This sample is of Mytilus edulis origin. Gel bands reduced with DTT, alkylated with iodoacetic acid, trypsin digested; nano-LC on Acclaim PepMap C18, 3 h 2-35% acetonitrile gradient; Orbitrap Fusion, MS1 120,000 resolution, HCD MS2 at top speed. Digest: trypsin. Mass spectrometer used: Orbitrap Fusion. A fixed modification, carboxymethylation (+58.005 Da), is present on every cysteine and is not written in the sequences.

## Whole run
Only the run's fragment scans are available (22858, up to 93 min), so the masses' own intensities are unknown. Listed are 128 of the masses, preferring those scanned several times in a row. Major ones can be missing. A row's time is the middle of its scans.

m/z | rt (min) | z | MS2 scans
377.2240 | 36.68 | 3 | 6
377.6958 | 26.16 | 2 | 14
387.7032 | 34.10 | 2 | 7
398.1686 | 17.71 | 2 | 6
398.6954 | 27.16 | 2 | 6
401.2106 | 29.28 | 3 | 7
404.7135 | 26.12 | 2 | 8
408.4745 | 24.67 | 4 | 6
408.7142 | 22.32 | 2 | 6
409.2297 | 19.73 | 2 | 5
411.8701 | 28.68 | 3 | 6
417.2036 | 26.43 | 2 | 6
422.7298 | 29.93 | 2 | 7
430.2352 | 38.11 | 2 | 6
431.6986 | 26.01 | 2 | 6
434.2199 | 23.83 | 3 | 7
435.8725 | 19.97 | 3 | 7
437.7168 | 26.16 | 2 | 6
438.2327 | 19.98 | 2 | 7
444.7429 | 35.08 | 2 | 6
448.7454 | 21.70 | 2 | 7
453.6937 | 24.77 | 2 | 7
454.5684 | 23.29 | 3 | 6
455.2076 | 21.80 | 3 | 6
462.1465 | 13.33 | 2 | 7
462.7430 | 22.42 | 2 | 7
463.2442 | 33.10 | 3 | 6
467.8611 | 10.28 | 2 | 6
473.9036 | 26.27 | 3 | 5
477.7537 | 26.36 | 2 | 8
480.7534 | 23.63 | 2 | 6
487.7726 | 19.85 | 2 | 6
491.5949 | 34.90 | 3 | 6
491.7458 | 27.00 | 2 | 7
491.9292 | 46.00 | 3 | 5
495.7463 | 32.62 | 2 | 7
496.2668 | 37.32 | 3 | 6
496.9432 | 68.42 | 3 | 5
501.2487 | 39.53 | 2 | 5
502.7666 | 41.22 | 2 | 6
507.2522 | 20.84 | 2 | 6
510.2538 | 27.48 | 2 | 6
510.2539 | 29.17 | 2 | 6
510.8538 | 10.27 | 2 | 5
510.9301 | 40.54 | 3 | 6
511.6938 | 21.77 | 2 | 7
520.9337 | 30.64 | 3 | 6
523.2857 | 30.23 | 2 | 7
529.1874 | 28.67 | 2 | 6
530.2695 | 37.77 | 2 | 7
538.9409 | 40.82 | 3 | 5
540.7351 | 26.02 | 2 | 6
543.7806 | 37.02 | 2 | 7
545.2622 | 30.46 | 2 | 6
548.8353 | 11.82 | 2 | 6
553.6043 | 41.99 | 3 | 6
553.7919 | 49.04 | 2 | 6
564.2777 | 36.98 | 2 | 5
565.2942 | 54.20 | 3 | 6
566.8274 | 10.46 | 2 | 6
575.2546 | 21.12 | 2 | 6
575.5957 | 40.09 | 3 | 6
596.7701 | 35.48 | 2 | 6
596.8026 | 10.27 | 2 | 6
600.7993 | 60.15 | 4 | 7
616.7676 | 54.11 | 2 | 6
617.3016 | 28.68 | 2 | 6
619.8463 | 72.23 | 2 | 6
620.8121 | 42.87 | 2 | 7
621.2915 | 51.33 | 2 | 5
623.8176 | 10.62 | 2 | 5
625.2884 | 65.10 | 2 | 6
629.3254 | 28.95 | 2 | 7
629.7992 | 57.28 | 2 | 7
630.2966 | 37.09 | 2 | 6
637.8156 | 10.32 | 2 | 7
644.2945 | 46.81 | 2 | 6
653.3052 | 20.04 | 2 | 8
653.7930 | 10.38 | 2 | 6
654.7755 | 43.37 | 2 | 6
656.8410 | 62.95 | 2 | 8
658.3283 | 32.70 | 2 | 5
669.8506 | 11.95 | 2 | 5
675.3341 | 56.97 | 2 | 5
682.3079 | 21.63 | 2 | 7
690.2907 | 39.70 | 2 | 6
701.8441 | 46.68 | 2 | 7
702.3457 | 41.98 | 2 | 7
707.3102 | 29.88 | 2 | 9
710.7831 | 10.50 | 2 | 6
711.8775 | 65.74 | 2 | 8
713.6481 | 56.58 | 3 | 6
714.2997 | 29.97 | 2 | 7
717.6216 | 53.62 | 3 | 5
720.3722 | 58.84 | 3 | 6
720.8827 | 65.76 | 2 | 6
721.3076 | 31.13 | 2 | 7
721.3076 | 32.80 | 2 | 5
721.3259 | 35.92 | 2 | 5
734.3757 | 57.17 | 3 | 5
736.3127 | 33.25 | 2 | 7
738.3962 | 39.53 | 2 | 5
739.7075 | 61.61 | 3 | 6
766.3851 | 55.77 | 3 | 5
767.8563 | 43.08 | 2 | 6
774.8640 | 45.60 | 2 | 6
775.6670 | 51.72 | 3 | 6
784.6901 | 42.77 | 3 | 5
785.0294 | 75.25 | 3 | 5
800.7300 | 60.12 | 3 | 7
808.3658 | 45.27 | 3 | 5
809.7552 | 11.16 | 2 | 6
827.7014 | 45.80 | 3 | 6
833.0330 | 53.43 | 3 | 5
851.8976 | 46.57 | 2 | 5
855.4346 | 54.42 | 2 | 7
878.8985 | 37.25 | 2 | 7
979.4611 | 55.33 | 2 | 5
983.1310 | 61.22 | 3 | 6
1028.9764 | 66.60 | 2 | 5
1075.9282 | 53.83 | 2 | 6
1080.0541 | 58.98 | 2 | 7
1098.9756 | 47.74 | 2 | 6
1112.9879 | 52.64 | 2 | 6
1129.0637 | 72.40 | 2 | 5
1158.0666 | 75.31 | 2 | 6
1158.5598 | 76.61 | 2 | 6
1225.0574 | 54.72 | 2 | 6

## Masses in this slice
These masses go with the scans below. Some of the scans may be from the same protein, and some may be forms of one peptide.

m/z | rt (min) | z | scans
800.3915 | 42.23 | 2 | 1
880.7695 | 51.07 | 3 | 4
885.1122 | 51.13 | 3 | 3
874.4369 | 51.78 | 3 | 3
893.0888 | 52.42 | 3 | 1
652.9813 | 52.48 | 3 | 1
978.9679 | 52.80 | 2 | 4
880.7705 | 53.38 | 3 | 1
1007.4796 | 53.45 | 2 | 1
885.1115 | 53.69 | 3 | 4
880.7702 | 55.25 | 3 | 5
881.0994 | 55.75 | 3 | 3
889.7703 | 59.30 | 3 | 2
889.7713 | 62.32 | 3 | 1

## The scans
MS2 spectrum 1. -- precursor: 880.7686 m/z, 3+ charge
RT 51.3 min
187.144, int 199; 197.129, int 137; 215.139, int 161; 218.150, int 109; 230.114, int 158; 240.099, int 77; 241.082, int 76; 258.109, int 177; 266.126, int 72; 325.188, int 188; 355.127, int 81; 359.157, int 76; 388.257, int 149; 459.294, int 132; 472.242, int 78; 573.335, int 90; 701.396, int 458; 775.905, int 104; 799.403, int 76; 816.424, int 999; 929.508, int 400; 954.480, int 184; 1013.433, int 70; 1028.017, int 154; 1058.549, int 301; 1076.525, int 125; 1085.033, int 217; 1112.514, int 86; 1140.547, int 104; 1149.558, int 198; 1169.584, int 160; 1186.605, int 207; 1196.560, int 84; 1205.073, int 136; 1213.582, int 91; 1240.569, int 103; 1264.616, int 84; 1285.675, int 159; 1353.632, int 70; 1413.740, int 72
Peptide matches:
#1 LTQENFDLQ[Deamidated]HQVQELDGANAGLAK - good, 90%
Ions assigned: a2 187.144, b2-H2O 197.129, b2 215.139, y2 218.150, internal-TQ 230.114, internal-QE-H2O 240.099, internal-QE 258.109, internal-HQ 266.126, b3-H2O 325.188, internal-TQE 359.157, y4 388.257, y5 459.294, b4 472.242, y6 573.335, y8 701.396, y15²⁺ 775.905, y9-NH3 799.403, y9 816.424, y10 929.508, y18²⁺ 954.480, y19²⁺ 1028.017, y11 1058.549, y20-NH3²⁺ 1076.525, y20²⁺ 1085.033, y21-H2O²⁺ 1140.547, y21²⁺ 1149.558, y12-NH3 1169.584, y12 1186.605, y22-NH3²⁺ 1205.073, y22²⁺ 1213.582, y13 1285.675, y14 1413.740

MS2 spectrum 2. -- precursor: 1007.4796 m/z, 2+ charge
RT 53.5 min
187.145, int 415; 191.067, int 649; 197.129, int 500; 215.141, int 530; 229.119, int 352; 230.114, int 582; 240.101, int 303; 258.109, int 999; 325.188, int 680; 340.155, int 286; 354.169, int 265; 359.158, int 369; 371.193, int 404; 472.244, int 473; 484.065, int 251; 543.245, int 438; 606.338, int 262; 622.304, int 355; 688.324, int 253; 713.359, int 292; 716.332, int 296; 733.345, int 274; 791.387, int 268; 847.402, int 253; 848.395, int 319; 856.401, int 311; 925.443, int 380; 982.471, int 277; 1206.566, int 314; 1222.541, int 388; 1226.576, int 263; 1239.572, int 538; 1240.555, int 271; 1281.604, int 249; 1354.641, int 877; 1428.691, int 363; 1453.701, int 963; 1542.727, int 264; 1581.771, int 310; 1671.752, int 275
Peptide matches:
#1 LTQENFDLQHQVQELDG - firm, 99%
Ions assigned: a2 187.145, y2 191.067, b2-H2O 197.129, b2 215.141, internal-DL 229.119, internal-TQ 230.114, internal-QE-H2O 240.101, internal-QE 258.109, b3-H2O 325.188, internal-TQE 359.158, internal-QEL 371.193, b4 472.244, y5-H2O 543.245, b6-NH3 716.332, b6 733.345, b13²⁺ 791.387, b14-NH3²⁺ 847.402, b7 848.395, y8 925.443, b10 1226.576, y11 1281.604, b11 1354.641, y12 1428.691, b12 1453.701, y13 1542.727, b13 1581.771, y14 1671.752

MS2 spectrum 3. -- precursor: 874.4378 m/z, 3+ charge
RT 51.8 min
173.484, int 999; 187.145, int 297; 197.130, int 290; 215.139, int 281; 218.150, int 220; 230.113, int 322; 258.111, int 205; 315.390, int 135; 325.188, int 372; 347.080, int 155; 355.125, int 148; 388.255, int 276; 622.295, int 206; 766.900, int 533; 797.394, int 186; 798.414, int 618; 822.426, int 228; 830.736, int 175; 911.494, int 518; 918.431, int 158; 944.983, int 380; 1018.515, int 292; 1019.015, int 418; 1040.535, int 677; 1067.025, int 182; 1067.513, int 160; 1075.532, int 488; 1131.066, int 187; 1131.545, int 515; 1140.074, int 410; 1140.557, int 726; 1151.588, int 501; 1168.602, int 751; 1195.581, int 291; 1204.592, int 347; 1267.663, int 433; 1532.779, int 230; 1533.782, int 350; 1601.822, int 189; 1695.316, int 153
Relative to scan 1, this peptide measures about 18.99 Da lighter. Shared peaks include that scan's b2, y2 and y4. Shifted by that mass, divided by the ion's charge: scan 1's y18²⁺ to 944.983, y19²⁺ to 1018.515, y20²⁺ to 1075.532, y21²⁺ to 1140.074.
Peptide matches:
#1 LTQENFDLQHQVQELD[Dehydrated]GANAGLAK - good, 85%
Ions assigned: a2 187.145, b2-H2O 197.130, b2 215.139, y2 218.150, internal-TQ 230.113, internal-QE 258.111, b3-H2O 325.188, y4 388.255, y15²⁺ 766.900, y9 798.414, y10 911.494, y18²⁺ 944.983, y19²⁺ 1018.515, y19²⁺ 13C 1019.015, y11 1040.535, y20-NH3²⁺ 1067.025, y20²⁺ 1075.532, y21-H2O²⁺ 1131.066, y21-NH3²⁺ 1131.545, y21²⁺ 1140.074, y12-NH3 1151.588, y12 1168.602, y22-NH3²⁺ 1195.581, y13 1267.663, y15 1532.779, y15 13C 1533.782

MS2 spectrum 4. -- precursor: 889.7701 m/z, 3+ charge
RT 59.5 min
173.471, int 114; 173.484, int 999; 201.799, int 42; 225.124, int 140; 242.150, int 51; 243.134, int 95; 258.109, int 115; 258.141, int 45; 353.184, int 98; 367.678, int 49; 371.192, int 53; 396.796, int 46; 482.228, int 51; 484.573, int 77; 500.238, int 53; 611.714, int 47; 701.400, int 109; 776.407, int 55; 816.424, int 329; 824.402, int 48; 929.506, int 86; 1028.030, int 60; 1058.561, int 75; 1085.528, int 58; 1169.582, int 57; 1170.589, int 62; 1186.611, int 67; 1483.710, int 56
Peptide matches:
#1 [Formyl]-LTQENFDLQHQVQELDGANAGLAK - speculative, 35%
Ions assigned: b2-H2O 225.124, internal-AGL 242.150, b2 243.134, b3-H2O 353.184, b3 371.192, b4-H2O 482.228, b4 500.238, y8 701.400, y9 816.424, y10 929.506, y11 1058.561, y12-NH3 1169.582, y12-NH3 13C 1170.589, y12 1186.611

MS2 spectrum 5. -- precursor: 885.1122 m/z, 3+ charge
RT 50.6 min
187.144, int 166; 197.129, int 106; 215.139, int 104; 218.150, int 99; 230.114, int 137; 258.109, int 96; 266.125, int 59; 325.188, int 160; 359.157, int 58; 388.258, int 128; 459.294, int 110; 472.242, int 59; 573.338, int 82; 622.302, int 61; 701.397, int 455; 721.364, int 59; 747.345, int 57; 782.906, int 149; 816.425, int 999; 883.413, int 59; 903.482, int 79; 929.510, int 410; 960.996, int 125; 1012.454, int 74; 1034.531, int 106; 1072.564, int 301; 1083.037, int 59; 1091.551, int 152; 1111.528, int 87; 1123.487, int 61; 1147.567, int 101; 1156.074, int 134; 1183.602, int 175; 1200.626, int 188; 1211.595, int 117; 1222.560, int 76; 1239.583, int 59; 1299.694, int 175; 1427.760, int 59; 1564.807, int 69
Compared with scan 1, the neutral mass is about 13.03 Da heavier. Shared peaks include scan 1's b4, y2, y4, y5, y6, y8, y9 and y10. Shifted by that mass, divided by the ion's charge: that scan's y18²⁺ to 960.996, y19²⁺ to 1034.531, y20²⁺ to 1091.551, y21²⁺ to 1156.074.
Peptide matches:
#1 LTQENFDLQHQVQE[Methyl]LDGANAGLAK - good, 90%
Ions assigned: a2 187.144, b2-H2O 197.129, b2 215.139, y2 218.150, internal-TQ 230.114, internal-QE 258.109, internal-QH 266.125, b3-H2O 325.188, internal-TQE 359.157, y4 388.258, y5 459.294, b4 472.242, y6 573.338, y8 701.397, y15²⁺ 782.906, y9 816.425, y17²⁺ 903.482, y10 929.510, y18²⁺ 960.996, y19²⁺ 1034.531, y11 1072.564, y20-NH3²⁺ 1083.037, y20²⁺ 1091.551, y21-NH3²⁺ 1147.567, y21²⁺ 1156.074, y12-NH3 1183.602, y12 1200.626, y22-NH3²⁺ 1211.595, y13 1299.694, y14 1427.760, y15 1564.807

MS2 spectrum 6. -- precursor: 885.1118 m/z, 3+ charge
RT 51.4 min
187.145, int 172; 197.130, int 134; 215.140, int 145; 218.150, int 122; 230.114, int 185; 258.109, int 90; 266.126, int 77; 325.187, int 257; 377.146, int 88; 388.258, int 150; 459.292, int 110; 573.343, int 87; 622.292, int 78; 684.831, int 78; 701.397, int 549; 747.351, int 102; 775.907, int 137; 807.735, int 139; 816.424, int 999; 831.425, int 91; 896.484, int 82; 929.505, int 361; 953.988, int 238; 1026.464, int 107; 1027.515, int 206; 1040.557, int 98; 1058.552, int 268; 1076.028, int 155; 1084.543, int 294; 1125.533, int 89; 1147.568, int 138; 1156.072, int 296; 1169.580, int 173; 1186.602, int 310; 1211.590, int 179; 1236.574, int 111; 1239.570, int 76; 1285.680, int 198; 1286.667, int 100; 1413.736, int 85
The same precursor as scan 5. A modification may sit on another residue here, which would move the fragments between the two sites. The peaks in common include that scan's y2, y4, y5, y6, y8, y9, y10 and y21²⁺.
Peptide matches:
#1 LTQE[Methyl]NFDLQHQVQELDGANAGLAK - good, 90%
Ions assigned: a2 187.145, b2-H2O 197.130, b2 215.140, y2 218.150, internal-TQ 230.114, internal-E[Methyl]N 258.109, internal-QH 266.126, b3-H2O 325.187, internal-NFD 377.146, y4 388.258, y5 459.292, y6 573.343, b11²⁺ 684.831, y8 701.397, y15²⁺ 775.907, y9 816.424, y16-NH3²⁺ 831.425, y17²⁺ 896.484, y10 929.505, y18²⁺ 953.988, y19²⁺ 1027.515, y11 1058.552, y20-NH3²⁺ 1076.028, y20²⁺ 1084.543, y21-NH3²⁺ 1147.568, y21²⁺ 1156.072, y12-NH3 1169.580, y12 1186.602, y22-NH3²⁺ 1211.590, y13 1285.680, y14 1413.736

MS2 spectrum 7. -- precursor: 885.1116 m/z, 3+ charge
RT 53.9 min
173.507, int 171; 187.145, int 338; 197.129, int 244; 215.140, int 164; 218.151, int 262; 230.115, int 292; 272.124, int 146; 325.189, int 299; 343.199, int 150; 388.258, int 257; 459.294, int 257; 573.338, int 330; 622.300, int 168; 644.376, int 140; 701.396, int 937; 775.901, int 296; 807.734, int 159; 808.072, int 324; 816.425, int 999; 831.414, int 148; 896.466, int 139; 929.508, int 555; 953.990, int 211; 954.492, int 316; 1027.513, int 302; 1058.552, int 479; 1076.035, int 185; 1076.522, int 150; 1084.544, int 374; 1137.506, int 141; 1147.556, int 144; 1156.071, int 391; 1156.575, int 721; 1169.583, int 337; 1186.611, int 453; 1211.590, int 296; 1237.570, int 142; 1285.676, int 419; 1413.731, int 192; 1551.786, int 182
Same precursor as scan 6, but 3 min later. Recurring here: scan 6's y13, y14, y15²⁺, y17²⁺, y18²⁺, y19²⁺, y20²⁺ and y21²⁺.
Peptide matches:
#1 LTQE[Methyl]NFDLQHQVQELDGANAGLAK - good, 90%
Ions assigned: a2 187.145, b2-H2O 197.129, b2 215.140, y2 218.151, internal-TQ 230.115, internal-QE[Methyl] 272.124, b3-H2O 325.189, b3 343.199, y4 388.258, y5 459.294, y6 573.338, y7 644.376, y8 701.396, y15²⁺ 775.901, y9 816.425, y16-NH3²⁺ 831.414, y17²⁺ 896.466, y10 929.508, y18²⁺ 953.990, y18²⁺ 13C 954.492, y19²⁺ 1027.513, y11 1058.552, y20-NH3²⁺ 1076.035, y20²⁺ 1084.544, y21-NH3²⁺ 1147.556, y21²⁺ 1156.071, y21²⁺ 13C 1156.575, y12-NH3 1169.583, y12 1186.611, y22-NH3²⁺ 1211.590, y13 1285.676, y14 1413.731

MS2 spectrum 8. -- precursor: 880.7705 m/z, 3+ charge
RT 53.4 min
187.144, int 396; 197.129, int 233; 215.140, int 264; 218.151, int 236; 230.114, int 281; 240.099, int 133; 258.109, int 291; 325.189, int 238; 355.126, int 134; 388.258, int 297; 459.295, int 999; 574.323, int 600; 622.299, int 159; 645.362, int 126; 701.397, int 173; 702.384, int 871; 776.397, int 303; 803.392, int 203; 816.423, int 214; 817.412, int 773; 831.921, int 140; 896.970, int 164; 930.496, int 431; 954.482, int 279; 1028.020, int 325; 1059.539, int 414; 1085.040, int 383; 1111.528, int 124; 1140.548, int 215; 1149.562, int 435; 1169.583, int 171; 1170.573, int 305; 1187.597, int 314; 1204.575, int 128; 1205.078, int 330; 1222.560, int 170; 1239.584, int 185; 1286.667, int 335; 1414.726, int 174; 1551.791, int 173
Same precursor as scan 1, but 2 min later. A modification may sit on another residue here, which would move the fragments between the two sites. The peaks in common include scan 1's b2, y2, y4, y5, y18²⁺, y19²⁺, y20²⁺ and y21²⁺.
Peptide matches:
#1 LTQENFDLQHQVQELDGAN[Deamidated]AGLAK - firm, 99%
Ions assigned: a2 187.144, b2-H2O 197.129, b2 215.140, y2 218.151, internal-TQ 230.114, internal-QE-H2O 240.099, internal-QE 258.109, b3-H2O 325.189, y4 388.258, y5 459.295, y6 574.323, y7 645.362, y8 702.384, y15²⁺ 776.397, y9 817.412, y16-NH3²⁺ 831.921, y17²⁺ 896.970, y10 930.496, y18²⁺ 954.482, y19²⁺ 1028.020, y11 1059.539, y20²⁺ 1085.040, y21-H2O²⁺ 1140.548, y21²⁺ 1149.562, y12-H2O 1169.583, y12-NH3 1170.573, y12 1187.597, y22-H2O²⁺ 1204.575, y22-NH3²⁺ 1205.078, y13 1286.667, y14 1414.726, y15 1551.791

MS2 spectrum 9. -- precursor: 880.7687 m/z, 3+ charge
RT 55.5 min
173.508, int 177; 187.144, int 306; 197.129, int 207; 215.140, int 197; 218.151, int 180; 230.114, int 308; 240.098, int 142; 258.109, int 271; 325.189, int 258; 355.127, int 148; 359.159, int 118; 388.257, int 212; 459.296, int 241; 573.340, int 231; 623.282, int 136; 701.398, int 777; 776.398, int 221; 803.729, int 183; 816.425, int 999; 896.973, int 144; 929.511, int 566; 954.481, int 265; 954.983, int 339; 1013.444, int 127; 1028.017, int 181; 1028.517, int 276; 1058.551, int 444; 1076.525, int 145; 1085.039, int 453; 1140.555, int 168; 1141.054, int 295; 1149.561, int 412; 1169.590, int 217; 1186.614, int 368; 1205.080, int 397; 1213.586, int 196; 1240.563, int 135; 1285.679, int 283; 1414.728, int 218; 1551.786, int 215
The same precursor as scan 1, but 4 min later. A modification may sit on another residue here, which would move the fragments between the two sites. The peaks in common include scan 1's y11, y12, y13, y18²⁺, y19²⁺, y20²⁺, y21²⁺ and y22²⁺.
Peptide matches:
#1 LTQENFDLQHQ[Deamidated]VQELDGANAGLAK - firm, 98%
Ions assigned: a2 187.144, b2-H2O 197.129, b2 215.140, y2 218.151, internal-TQ 230.114, internal-QE-H2O 240.098, internal-QE 258.109, b3-H2O 325.189, internal-TQE 359.159, y4 388.257, y5 459.296, y6 573.340, y8 701.398, y15²⁺ 776.398, y9 816.425, y17²⁺ 896.973, y10 929.511, y18²⁺ 954.481, y18²⁺ 13C 954.983, y19²⁺ 1028.017, y19²⁺ 13C 1028.517, y11 1058.551, y20-NH3²⁺ 1076.525, y20²⁺ 1085.039, y21-H2O²⁺ 1140.555, y21-NH3²⁺ 1141.054, y21²⁺ 1149.561, y12-NH3 1169.590, y12 1186.614, y22-NH3²⁺ 1205.080, y22²⁺ 1213.586, y13 1285.679, y14 1414.728, y15 1551.786

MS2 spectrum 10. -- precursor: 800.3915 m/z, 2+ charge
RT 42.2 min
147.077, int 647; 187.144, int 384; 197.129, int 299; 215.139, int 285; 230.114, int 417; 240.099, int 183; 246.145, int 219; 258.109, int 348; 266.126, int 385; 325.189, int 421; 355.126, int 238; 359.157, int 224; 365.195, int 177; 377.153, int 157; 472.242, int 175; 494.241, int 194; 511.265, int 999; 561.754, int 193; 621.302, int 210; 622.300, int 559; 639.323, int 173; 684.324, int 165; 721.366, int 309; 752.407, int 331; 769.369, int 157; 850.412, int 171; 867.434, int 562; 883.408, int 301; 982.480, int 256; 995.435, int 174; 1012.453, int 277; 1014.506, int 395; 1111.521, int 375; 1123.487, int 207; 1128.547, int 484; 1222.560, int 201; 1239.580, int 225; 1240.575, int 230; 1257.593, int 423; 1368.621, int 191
Relative to scan 2, this peptide measures about 414.18 Da lighter. Shared peaks include scan 2's b2 and b4. Moved by the same mass: that scan's y8 to 511.265 (y4 here), y11 to 867.434 (y7 here), y12 to 1014.506 (y8 here), y13 to 1128.547 (y9 here), y14 to 1257.593 (y10 here).
Peptide matches:
#1 LTQENFDLQHQVQ - firm, 99%
Ions assigned: y1 147.077, a2 187.144, b2-H2O 197.129, b2 215.139, internal-TQ 230.114, internal-QE-H2O 240.099, y2 246.145, internal-QE 258.109, internal-QH 266.126, b3-H2O 325.189, internal-TQE 359.157, internal-HQV 365.195, b4 472.242, y4-NH3 494.241, y4 511.265, y5-NH3 622.300, y5 639.323, y11-H2O²⁺ 684.324, y6 752.407, y7-NH3 850.412, y7 867.434, y8 1014.506, y9-NH3 1111.521, y9 1128.547, y10-H2O 1239.580, y10-NH3 1240.575, y10 1257.593, y11-NH3 1368.621

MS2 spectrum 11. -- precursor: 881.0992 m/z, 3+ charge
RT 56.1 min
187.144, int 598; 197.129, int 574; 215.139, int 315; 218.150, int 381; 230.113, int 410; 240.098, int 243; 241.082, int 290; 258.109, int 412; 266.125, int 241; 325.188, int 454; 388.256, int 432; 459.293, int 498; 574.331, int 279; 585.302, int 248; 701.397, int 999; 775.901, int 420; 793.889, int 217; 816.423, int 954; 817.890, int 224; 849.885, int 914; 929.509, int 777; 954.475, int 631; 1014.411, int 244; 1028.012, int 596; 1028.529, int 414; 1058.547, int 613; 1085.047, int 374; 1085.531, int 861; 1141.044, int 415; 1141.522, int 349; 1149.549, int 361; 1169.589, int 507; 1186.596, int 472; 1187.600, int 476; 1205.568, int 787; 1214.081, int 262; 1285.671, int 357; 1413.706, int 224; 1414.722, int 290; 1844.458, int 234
Peptide matches:
#1 LTQENFDLQ[Deamidated]HQVQELDGANAGLAK picked at isotope +1 - tentative, 45%
#2 LTQEN[Deamidated]FDLQ[Deamidated]HQVQELDGANAGLAK - speculative, 25%
#3 LTQEN[Deamidated]FDLQHQ[Deamidated]VQELDGANAGLAK - speculative, 15%
Ions assigned (best match): a2 187.144, b2-H2O 197.129, b2 215.139, y2 218.150, internal-TQ 230.113, internal-QE-H2O 240.098, internal-QE 258.109, internal-HQ 266.125, b3-H2O 325.188, y4 388.256, y5 459.293, y12-NH3²⁺ 585.302, y8 701.397, y15²⁺ 775.901, y9 816.423, y10 929.509, y18²⁺ 954.475, y19²⁺ 1028.012, y11 1058.547, y20²⁺ 1085.047, y21-NH3²⁺ 1141.044, y21²⁺ 1149.549, y12-NH3 1169.589, y12 1186.596, y12 13C 1187.600, y13 1285.671

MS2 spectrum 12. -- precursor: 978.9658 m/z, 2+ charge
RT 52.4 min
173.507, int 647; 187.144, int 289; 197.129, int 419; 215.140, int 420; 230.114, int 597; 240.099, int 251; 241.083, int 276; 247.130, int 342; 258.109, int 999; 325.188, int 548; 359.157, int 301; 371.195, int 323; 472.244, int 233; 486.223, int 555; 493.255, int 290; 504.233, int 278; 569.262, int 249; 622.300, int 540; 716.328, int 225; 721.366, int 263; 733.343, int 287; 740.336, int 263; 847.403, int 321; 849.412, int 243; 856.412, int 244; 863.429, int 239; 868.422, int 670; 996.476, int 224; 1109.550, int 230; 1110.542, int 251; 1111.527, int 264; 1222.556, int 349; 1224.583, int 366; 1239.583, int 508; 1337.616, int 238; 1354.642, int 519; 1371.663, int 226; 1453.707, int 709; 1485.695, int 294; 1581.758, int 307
Against scan 2, this peptide measures about 57.03 Da lighter. The peaks in common include scan 2's b2, b4, b6, b11, b12 and b13. Shifted by that mass: that scan's y8 to 868.422 (y7 here), y11 to 1224.583 (y10 here), y12 to 1371.663 (y11 here), y13 to 1485.695 (y12 here).
Peptide matches:
#1 LTQENFDLQHQVQELD - firm, 99%
Ions assigned: a2 187.144, b2-H2O 197.129, b2 215.140, internal-TQ 230.114, internal-QE-H2O 240.099, y2 247.130, internal-QE 258.109, b3-H2O 325.188, internal-TQE 359.157, internal-QEL 371.195, b4 472.244, y4-H2O 486.223, internal-QHQV 493.255, y4 504.233, b5-NH3 569.262, b6-NH3 716.328, b6 733.343, b14-NH3²⁺ 847.403, y7 868.422, y8 996.476, y9 1109.550, y10 1224.583, b11-NH3 1337.616, b11 1354.642, y11 1371.663, b12 1453.707, y12 1485.695, b13 1581.758

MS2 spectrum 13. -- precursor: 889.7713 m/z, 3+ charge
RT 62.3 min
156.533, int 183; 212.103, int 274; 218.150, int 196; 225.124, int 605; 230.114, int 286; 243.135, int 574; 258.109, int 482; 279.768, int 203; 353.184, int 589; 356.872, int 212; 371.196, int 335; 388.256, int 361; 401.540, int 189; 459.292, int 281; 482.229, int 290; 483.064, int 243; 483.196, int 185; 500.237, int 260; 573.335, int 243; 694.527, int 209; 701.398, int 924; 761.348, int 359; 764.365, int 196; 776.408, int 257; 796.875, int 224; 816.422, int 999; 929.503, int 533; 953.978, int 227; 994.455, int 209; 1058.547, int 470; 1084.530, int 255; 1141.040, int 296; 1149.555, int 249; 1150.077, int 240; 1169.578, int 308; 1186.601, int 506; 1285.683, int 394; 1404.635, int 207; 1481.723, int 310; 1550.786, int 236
Compared with scan 5, the neutral mass is about 13.98 Da heavier. The peaks in common include that scan's y2, y4, y5, y6, y8, y9 and y10.
Peptide matches:
#1 [Formyl]-LTQENFDLQHQVQELDGANAGLAK - fair, 75%
#2 LT[Formyl]QENFDLQHQVQELDGANAGLAK - speculative, 15%
These differ only in where the modification sits.
Ions assigned (best match): internal-TQ-H2O 212.103, y2 218.150, b2-H2O 225.124, internal-TQ 230.114, b2 243.135, internal-QE 258.109, b3-H2O 353.184, b3 371.196, y4 388.256, y5 459.292, b4-H2O 482.229, b4 500.237, y6 573.335, y8 701.398, b6 761.348, b13-NH3²⁺ 796.875, y9 816.422, y10 929.503, y18²⁺ 953.978, y11 1058.547, y20²⁺ 1084.530, y12-NH3 1169.578, y12 1186.601, y13 1285.683, b12 1481.723, y15 1550.786

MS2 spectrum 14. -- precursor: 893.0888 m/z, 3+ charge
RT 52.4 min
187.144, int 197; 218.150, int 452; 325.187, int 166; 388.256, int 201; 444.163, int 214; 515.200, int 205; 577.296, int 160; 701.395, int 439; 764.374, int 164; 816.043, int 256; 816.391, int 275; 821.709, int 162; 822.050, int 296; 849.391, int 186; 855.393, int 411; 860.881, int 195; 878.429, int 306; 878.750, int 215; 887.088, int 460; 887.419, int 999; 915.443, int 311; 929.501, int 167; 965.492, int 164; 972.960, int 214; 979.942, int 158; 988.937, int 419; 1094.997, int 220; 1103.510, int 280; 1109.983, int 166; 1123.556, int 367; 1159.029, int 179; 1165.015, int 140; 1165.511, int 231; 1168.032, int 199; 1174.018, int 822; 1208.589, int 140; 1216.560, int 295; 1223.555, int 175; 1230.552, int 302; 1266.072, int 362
Peptide matches:
#1 LTQENFDLQHQVQELDGANAGLAK + a calcium ion in place of two protons (+37.947 Da) (site open) - tentative, 40%
Ions assigned: a2 187.144, y2 218.150, b3-H2O 325.187, y4 388.256, y8 701.395, y22³⁺ 821.709, y22³⁺ 13C 822.050, y23³⁺ 855.393, p-H2O³⁺ 887.088, p-NH3³⁺ 887.419, y10 929.501, y18²⁺ 972.960, b16-H2O²⁺ 979.942, b16²⁺ 988.937, y20-NH3²⁺ 1094.997, y20²⁺ 1103.510, b19²⁺ 1109.983, y21-H2O²⁺ 1159.029, b21-H2O²⁺ 1165.015, b21-NH3²⁺ 1165.511, y21²⁺ 1168.032, b21²⁺ 1174.018, y22-NH3²⁺ 1223.555, b22²⁺ 1230.552, b23²⁺ 1266.072

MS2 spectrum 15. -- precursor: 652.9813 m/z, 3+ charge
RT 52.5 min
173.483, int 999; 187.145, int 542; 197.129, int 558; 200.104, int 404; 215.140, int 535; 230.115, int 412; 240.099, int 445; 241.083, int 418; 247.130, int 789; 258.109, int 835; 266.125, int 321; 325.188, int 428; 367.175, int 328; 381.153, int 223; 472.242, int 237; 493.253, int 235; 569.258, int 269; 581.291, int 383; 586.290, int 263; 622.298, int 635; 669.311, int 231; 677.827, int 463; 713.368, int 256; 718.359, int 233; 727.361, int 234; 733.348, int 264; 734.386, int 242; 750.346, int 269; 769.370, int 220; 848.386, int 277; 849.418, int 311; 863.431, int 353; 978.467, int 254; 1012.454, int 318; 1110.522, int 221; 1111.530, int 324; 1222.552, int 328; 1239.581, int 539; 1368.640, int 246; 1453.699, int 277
The same neutral mass as scan 12, in a different charge state and at about the same time. Recurring here: scan 12's b2, b4, b6, b12 and y2.
Peptide matches:
#1 LTQENFDLQHQVQELD - firm, 99%
Ions assigned: a2 187.145, b2-H2O 197.129, b2 215.140, y2 247.130, b3-H2O 325.188, b4 472.242, internal-QHQV 493.253, b5-NH3 569.258, b5 586.290, b11-NH3²⁺ 669.311, b11²⁺ 677.827, b12-H2O²⁺ 718.359, b12²⁺ 727.361, b6 733.348, b7 848.386, y8-H2O 978.467, b12 1453.699

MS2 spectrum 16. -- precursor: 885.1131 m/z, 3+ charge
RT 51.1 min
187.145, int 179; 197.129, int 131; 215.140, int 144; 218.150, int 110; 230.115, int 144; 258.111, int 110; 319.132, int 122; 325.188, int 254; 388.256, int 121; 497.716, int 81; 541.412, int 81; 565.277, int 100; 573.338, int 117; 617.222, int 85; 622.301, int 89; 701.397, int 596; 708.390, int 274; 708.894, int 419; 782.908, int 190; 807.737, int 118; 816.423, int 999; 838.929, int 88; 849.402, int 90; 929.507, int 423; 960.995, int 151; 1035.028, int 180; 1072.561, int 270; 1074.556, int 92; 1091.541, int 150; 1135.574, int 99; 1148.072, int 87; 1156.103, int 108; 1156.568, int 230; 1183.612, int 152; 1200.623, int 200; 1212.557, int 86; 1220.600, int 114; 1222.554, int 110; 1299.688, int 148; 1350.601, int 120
The same precursor as scan 5. Recurring here: that scan's y9, y10, y11, y12, y13, y15²⁺, y18²⁺ and y20²⁺.
Peptide matches:
#1 LTQENFDLQHQVQE[Methyl]LDGANAGLAK - good, 90%
Ions assigned: a2 187.145, b2-H2O 197.129, b2 215.140, y2 218.150, internal-TQ 230.115, internal-QE 258.111, b3-H2O 325.188, y4 388.256, y6 573.338, y8 701.397, y15²⁺ 782.908, y9 816.423, y10 929.507, y18²⁺ 960.995, y11 1072.561, y20²⁺ 1091.541, y12 1200.623, y13 1299.688

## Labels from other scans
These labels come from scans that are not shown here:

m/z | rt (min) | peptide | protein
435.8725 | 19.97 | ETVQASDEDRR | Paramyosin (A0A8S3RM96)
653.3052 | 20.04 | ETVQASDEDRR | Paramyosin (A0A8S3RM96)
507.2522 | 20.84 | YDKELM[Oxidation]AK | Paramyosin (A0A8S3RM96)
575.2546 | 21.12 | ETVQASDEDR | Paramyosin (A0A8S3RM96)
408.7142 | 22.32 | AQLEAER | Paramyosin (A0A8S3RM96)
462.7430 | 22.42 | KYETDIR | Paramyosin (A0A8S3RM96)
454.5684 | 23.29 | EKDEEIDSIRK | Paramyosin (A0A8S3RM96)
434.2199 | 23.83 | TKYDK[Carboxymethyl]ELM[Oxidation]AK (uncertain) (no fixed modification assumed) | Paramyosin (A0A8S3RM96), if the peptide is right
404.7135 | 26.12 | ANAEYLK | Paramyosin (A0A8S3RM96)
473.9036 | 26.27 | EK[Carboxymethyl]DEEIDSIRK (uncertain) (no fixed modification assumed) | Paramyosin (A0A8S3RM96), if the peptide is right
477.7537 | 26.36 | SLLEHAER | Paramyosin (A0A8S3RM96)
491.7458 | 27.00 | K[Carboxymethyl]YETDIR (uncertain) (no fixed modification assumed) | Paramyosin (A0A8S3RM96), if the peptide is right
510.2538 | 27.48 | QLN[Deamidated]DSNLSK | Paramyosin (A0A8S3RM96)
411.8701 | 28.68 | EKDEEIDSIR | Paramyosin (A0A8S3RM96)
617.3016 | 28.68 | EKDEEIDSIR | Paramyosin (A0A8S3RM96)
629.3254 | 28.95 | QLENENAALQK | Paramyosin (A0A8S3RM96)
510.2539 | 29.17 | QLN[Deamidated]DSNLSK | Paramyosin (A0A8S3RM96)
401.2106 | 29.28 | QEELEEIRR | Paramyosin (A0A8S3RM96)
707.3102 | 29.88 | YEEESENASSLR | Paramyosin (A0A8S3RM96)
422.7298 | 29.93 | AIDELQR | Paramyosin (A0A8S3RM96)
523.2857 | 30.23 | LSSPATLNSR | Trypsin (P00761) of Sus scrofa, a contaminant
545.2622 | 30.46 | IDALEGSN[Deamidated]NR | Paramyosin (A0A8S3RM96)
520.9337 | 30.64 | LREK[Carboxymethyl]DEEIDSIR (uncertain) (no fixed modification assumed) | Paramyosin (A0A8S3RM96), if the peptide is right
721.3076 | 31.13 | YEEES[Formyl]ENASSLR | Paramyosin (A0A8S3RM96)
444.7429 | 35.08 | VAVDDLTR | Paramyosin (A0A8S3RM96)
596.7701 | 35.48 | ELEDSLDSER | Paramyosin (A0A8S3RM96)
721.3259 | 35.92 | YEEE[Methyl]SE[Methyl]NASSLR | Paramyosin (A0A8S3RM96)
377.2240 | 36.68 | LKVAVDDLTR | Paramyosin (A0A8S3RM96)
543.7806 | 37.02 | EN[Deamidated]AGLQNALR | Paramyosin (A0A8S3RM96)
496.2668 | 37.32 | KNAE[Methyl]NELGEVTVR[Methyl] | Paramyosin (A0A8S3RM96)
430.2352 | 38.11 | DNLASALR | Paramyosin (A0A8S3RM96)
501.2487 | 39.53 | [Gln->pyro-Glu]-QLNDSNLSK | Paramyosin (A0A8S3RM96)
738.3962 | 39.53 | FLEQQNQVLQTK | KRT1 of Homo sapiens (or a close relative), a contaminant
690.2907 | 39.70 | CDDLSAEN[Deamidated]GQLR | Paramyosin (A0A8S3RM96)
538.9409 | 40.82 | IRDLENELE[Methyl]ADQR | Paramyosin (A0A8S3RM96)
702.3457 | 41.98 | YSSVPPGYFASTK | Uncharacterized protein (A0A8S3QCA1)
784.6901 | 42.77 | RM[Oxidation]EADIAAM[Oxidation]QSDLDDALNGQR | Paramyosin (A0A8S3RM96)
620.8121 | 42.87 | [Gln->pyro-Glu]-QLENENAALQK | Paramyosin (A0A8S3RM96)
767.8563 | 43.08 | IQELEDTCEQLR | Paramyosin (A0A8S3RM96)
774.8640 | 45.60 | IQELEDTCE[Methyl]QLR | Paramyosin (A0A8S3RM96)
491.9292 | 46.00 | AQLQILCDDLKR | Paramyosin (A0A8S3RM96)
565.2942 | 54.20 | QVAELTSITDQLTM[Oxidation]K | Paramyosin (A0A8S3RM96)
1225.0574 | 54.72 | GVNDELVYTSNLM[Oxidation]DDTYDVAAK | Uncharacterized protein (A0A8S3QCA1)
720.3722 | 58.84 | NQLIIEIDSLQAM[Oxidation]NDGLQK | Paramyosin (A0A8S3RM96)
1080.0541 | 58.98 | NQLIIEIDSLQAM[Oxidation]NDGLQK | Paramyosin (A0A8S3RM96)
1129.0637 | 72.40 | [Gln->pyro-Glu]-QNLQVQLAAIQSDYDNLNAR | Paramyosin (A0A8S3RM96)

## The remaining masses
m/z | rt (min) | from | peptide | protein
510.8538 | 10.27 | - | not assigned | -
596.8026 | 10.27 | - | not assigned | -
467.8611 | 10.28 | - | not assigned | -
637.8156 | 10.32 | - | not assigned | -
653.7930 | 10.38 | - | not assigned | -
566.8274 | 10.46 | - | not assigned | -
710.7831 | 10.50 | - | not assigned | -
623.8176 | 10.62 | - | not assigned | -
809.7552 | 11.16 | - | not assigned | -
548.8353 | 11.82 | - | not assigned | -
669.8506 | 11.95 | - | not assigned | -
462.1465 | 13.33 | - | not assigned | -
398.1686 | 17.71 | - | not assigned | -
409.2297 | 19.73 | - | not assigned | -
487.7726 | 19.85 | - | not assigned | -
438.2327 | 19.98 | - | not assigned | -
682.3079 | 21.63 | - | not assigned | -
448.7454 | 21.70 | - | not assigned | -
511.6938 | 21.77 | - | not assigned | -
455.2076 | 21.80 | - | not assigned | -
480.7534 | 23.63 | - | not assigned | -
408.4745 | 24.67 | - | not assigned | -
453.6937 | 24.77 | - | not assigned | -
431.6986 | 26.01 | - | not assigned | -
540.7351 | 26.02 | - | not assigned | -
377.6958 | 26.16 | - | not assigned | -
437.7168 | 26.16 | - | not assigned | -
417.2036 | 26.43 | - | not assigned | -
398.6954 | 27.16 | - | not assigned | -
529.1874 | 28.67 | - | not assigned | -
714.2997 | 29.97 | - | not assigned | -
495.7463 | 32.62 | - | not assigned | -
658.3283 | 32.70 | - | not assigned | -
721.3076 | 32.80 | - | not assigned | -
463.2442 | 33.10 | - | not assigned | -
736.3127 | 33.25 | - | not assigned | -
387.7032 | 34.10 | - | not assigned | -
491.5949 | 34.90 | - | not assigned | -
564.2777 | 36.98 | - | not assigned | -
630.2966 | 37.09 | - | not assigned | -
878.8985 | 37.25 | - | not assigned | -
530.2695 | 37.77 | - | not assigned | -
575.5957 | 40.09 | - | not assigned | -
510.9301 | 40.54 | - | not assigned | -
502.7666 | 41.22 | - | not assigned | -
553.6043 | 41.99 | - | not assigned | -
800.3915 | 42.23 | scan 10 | LTQENFDLQHQVQ | Paramyosin (A0A8S3RM96)
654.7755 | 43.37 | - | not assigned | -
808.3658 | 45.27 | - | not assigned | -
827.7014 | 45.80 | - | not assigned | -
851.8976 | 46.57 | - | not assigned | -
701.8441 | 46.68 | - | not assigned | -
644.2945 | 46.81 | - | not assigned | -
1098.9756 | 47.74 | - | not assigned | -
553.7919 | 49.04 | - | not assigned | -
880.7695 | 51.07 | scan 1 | LTQENFDLQ[Deamidated]HQVQELDGANAGLAK | Paramyosin (A0A8S3RM96)
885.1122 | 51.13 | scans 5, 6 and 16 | LTQENFDLQHQVQE[Methyl]LDGANAGLAK | Paramyosin (A0A8S3RM96)
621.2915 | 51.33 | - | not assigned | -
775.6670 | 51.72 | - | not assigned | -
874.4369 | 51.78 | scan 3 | LTQENFDLQHQVQELD[Dehydrated]GANAGLAK | Paramyosin (A0A8S3RM96)
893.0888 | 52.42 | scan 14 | LTQENFDLQHQVQELDGANAGLAK + a calcium ion in place of two protons (+37.947 Da) (site open) (only a guess) | Paramyosin (A0A8S3RM96), if the peptide is right
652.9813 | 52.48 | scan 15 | LTQENFDLQHQVQELD | Paramyosin (A0A8S3RM96)
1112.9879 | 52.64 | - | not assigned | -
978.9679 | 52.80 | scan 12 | LTQENFDLQHQVQELD | Paramyosin (A0A8S3RM96)
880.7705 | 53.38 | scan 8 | LTQENFDLQHQVQELDGAN[Deamidated]AGLAK | Paramyosin (A0A8S3RM96)
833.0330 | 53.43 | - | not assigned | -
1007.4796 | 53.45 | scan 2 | LTQENFDLQHQVQELDG | Paramyosin (A0A8S3RM96)
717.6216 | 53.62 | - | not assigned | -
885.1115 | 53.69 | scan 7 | LTQE[Methyl]NFDLQHQVQELDGANAGLAK | Paramyosin (A0A8S3RM96)
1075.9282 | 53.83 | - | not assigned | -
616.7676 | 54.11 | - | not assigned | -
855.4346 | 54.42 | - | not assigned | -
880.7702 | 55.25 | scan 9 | LTQENFDLQHQ[Deamidated]VQELDGANAGLAK | Paramyosin (A0A8S3RM96)
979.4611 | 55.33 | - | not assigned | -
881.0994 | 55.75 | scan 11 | LTQENFDLQ[Deamidated]HQVQELDGANAGLAK picked at isotope +1 (modification uncertain) | Paramyosin (A0A8S3RM96)
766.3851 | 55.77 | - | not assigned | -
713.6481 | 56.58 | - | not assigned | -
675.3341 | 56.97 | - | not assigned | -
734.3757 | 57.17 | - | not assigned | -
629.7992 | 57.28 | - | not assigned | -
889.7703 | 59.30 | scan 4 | [Formyl]-LTQENFDLQHQVQELDGANAGLAK (only a guess) | Paramyosin (A0A8S3RM96), if the peptide is right
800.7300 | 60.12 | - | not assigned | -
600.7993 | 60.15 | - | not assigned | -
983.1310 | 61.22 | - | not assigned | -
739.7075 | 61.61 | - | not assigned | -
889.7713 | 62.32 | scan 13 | [Formyl]-LTQENFDLQHQVQELDGANAGLAK (site uncertain) | Paramyosin (A0A8S3RM96)
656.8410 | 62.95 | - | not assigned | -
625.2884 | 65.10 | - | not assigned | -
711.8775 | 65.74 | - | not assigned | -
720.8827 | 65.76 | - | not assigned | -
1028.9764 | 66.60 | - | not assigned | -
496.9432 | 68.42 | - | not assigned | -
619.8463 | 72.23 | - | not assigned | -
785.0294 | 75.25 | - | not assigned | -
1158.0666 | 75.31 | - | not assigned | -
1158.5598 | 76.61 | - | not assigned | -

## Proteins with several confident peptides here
- Scans 1, 2, 3, 5, 6, 7, 8, 9, 10, 11, 12, 13, 15 and 16: 4 peptides of Paramyosin (MEDL_24660, A0A8S3RM96). These scans cover residues 206-229 of its 869 residues. Scans 4 and 14 may belong here too.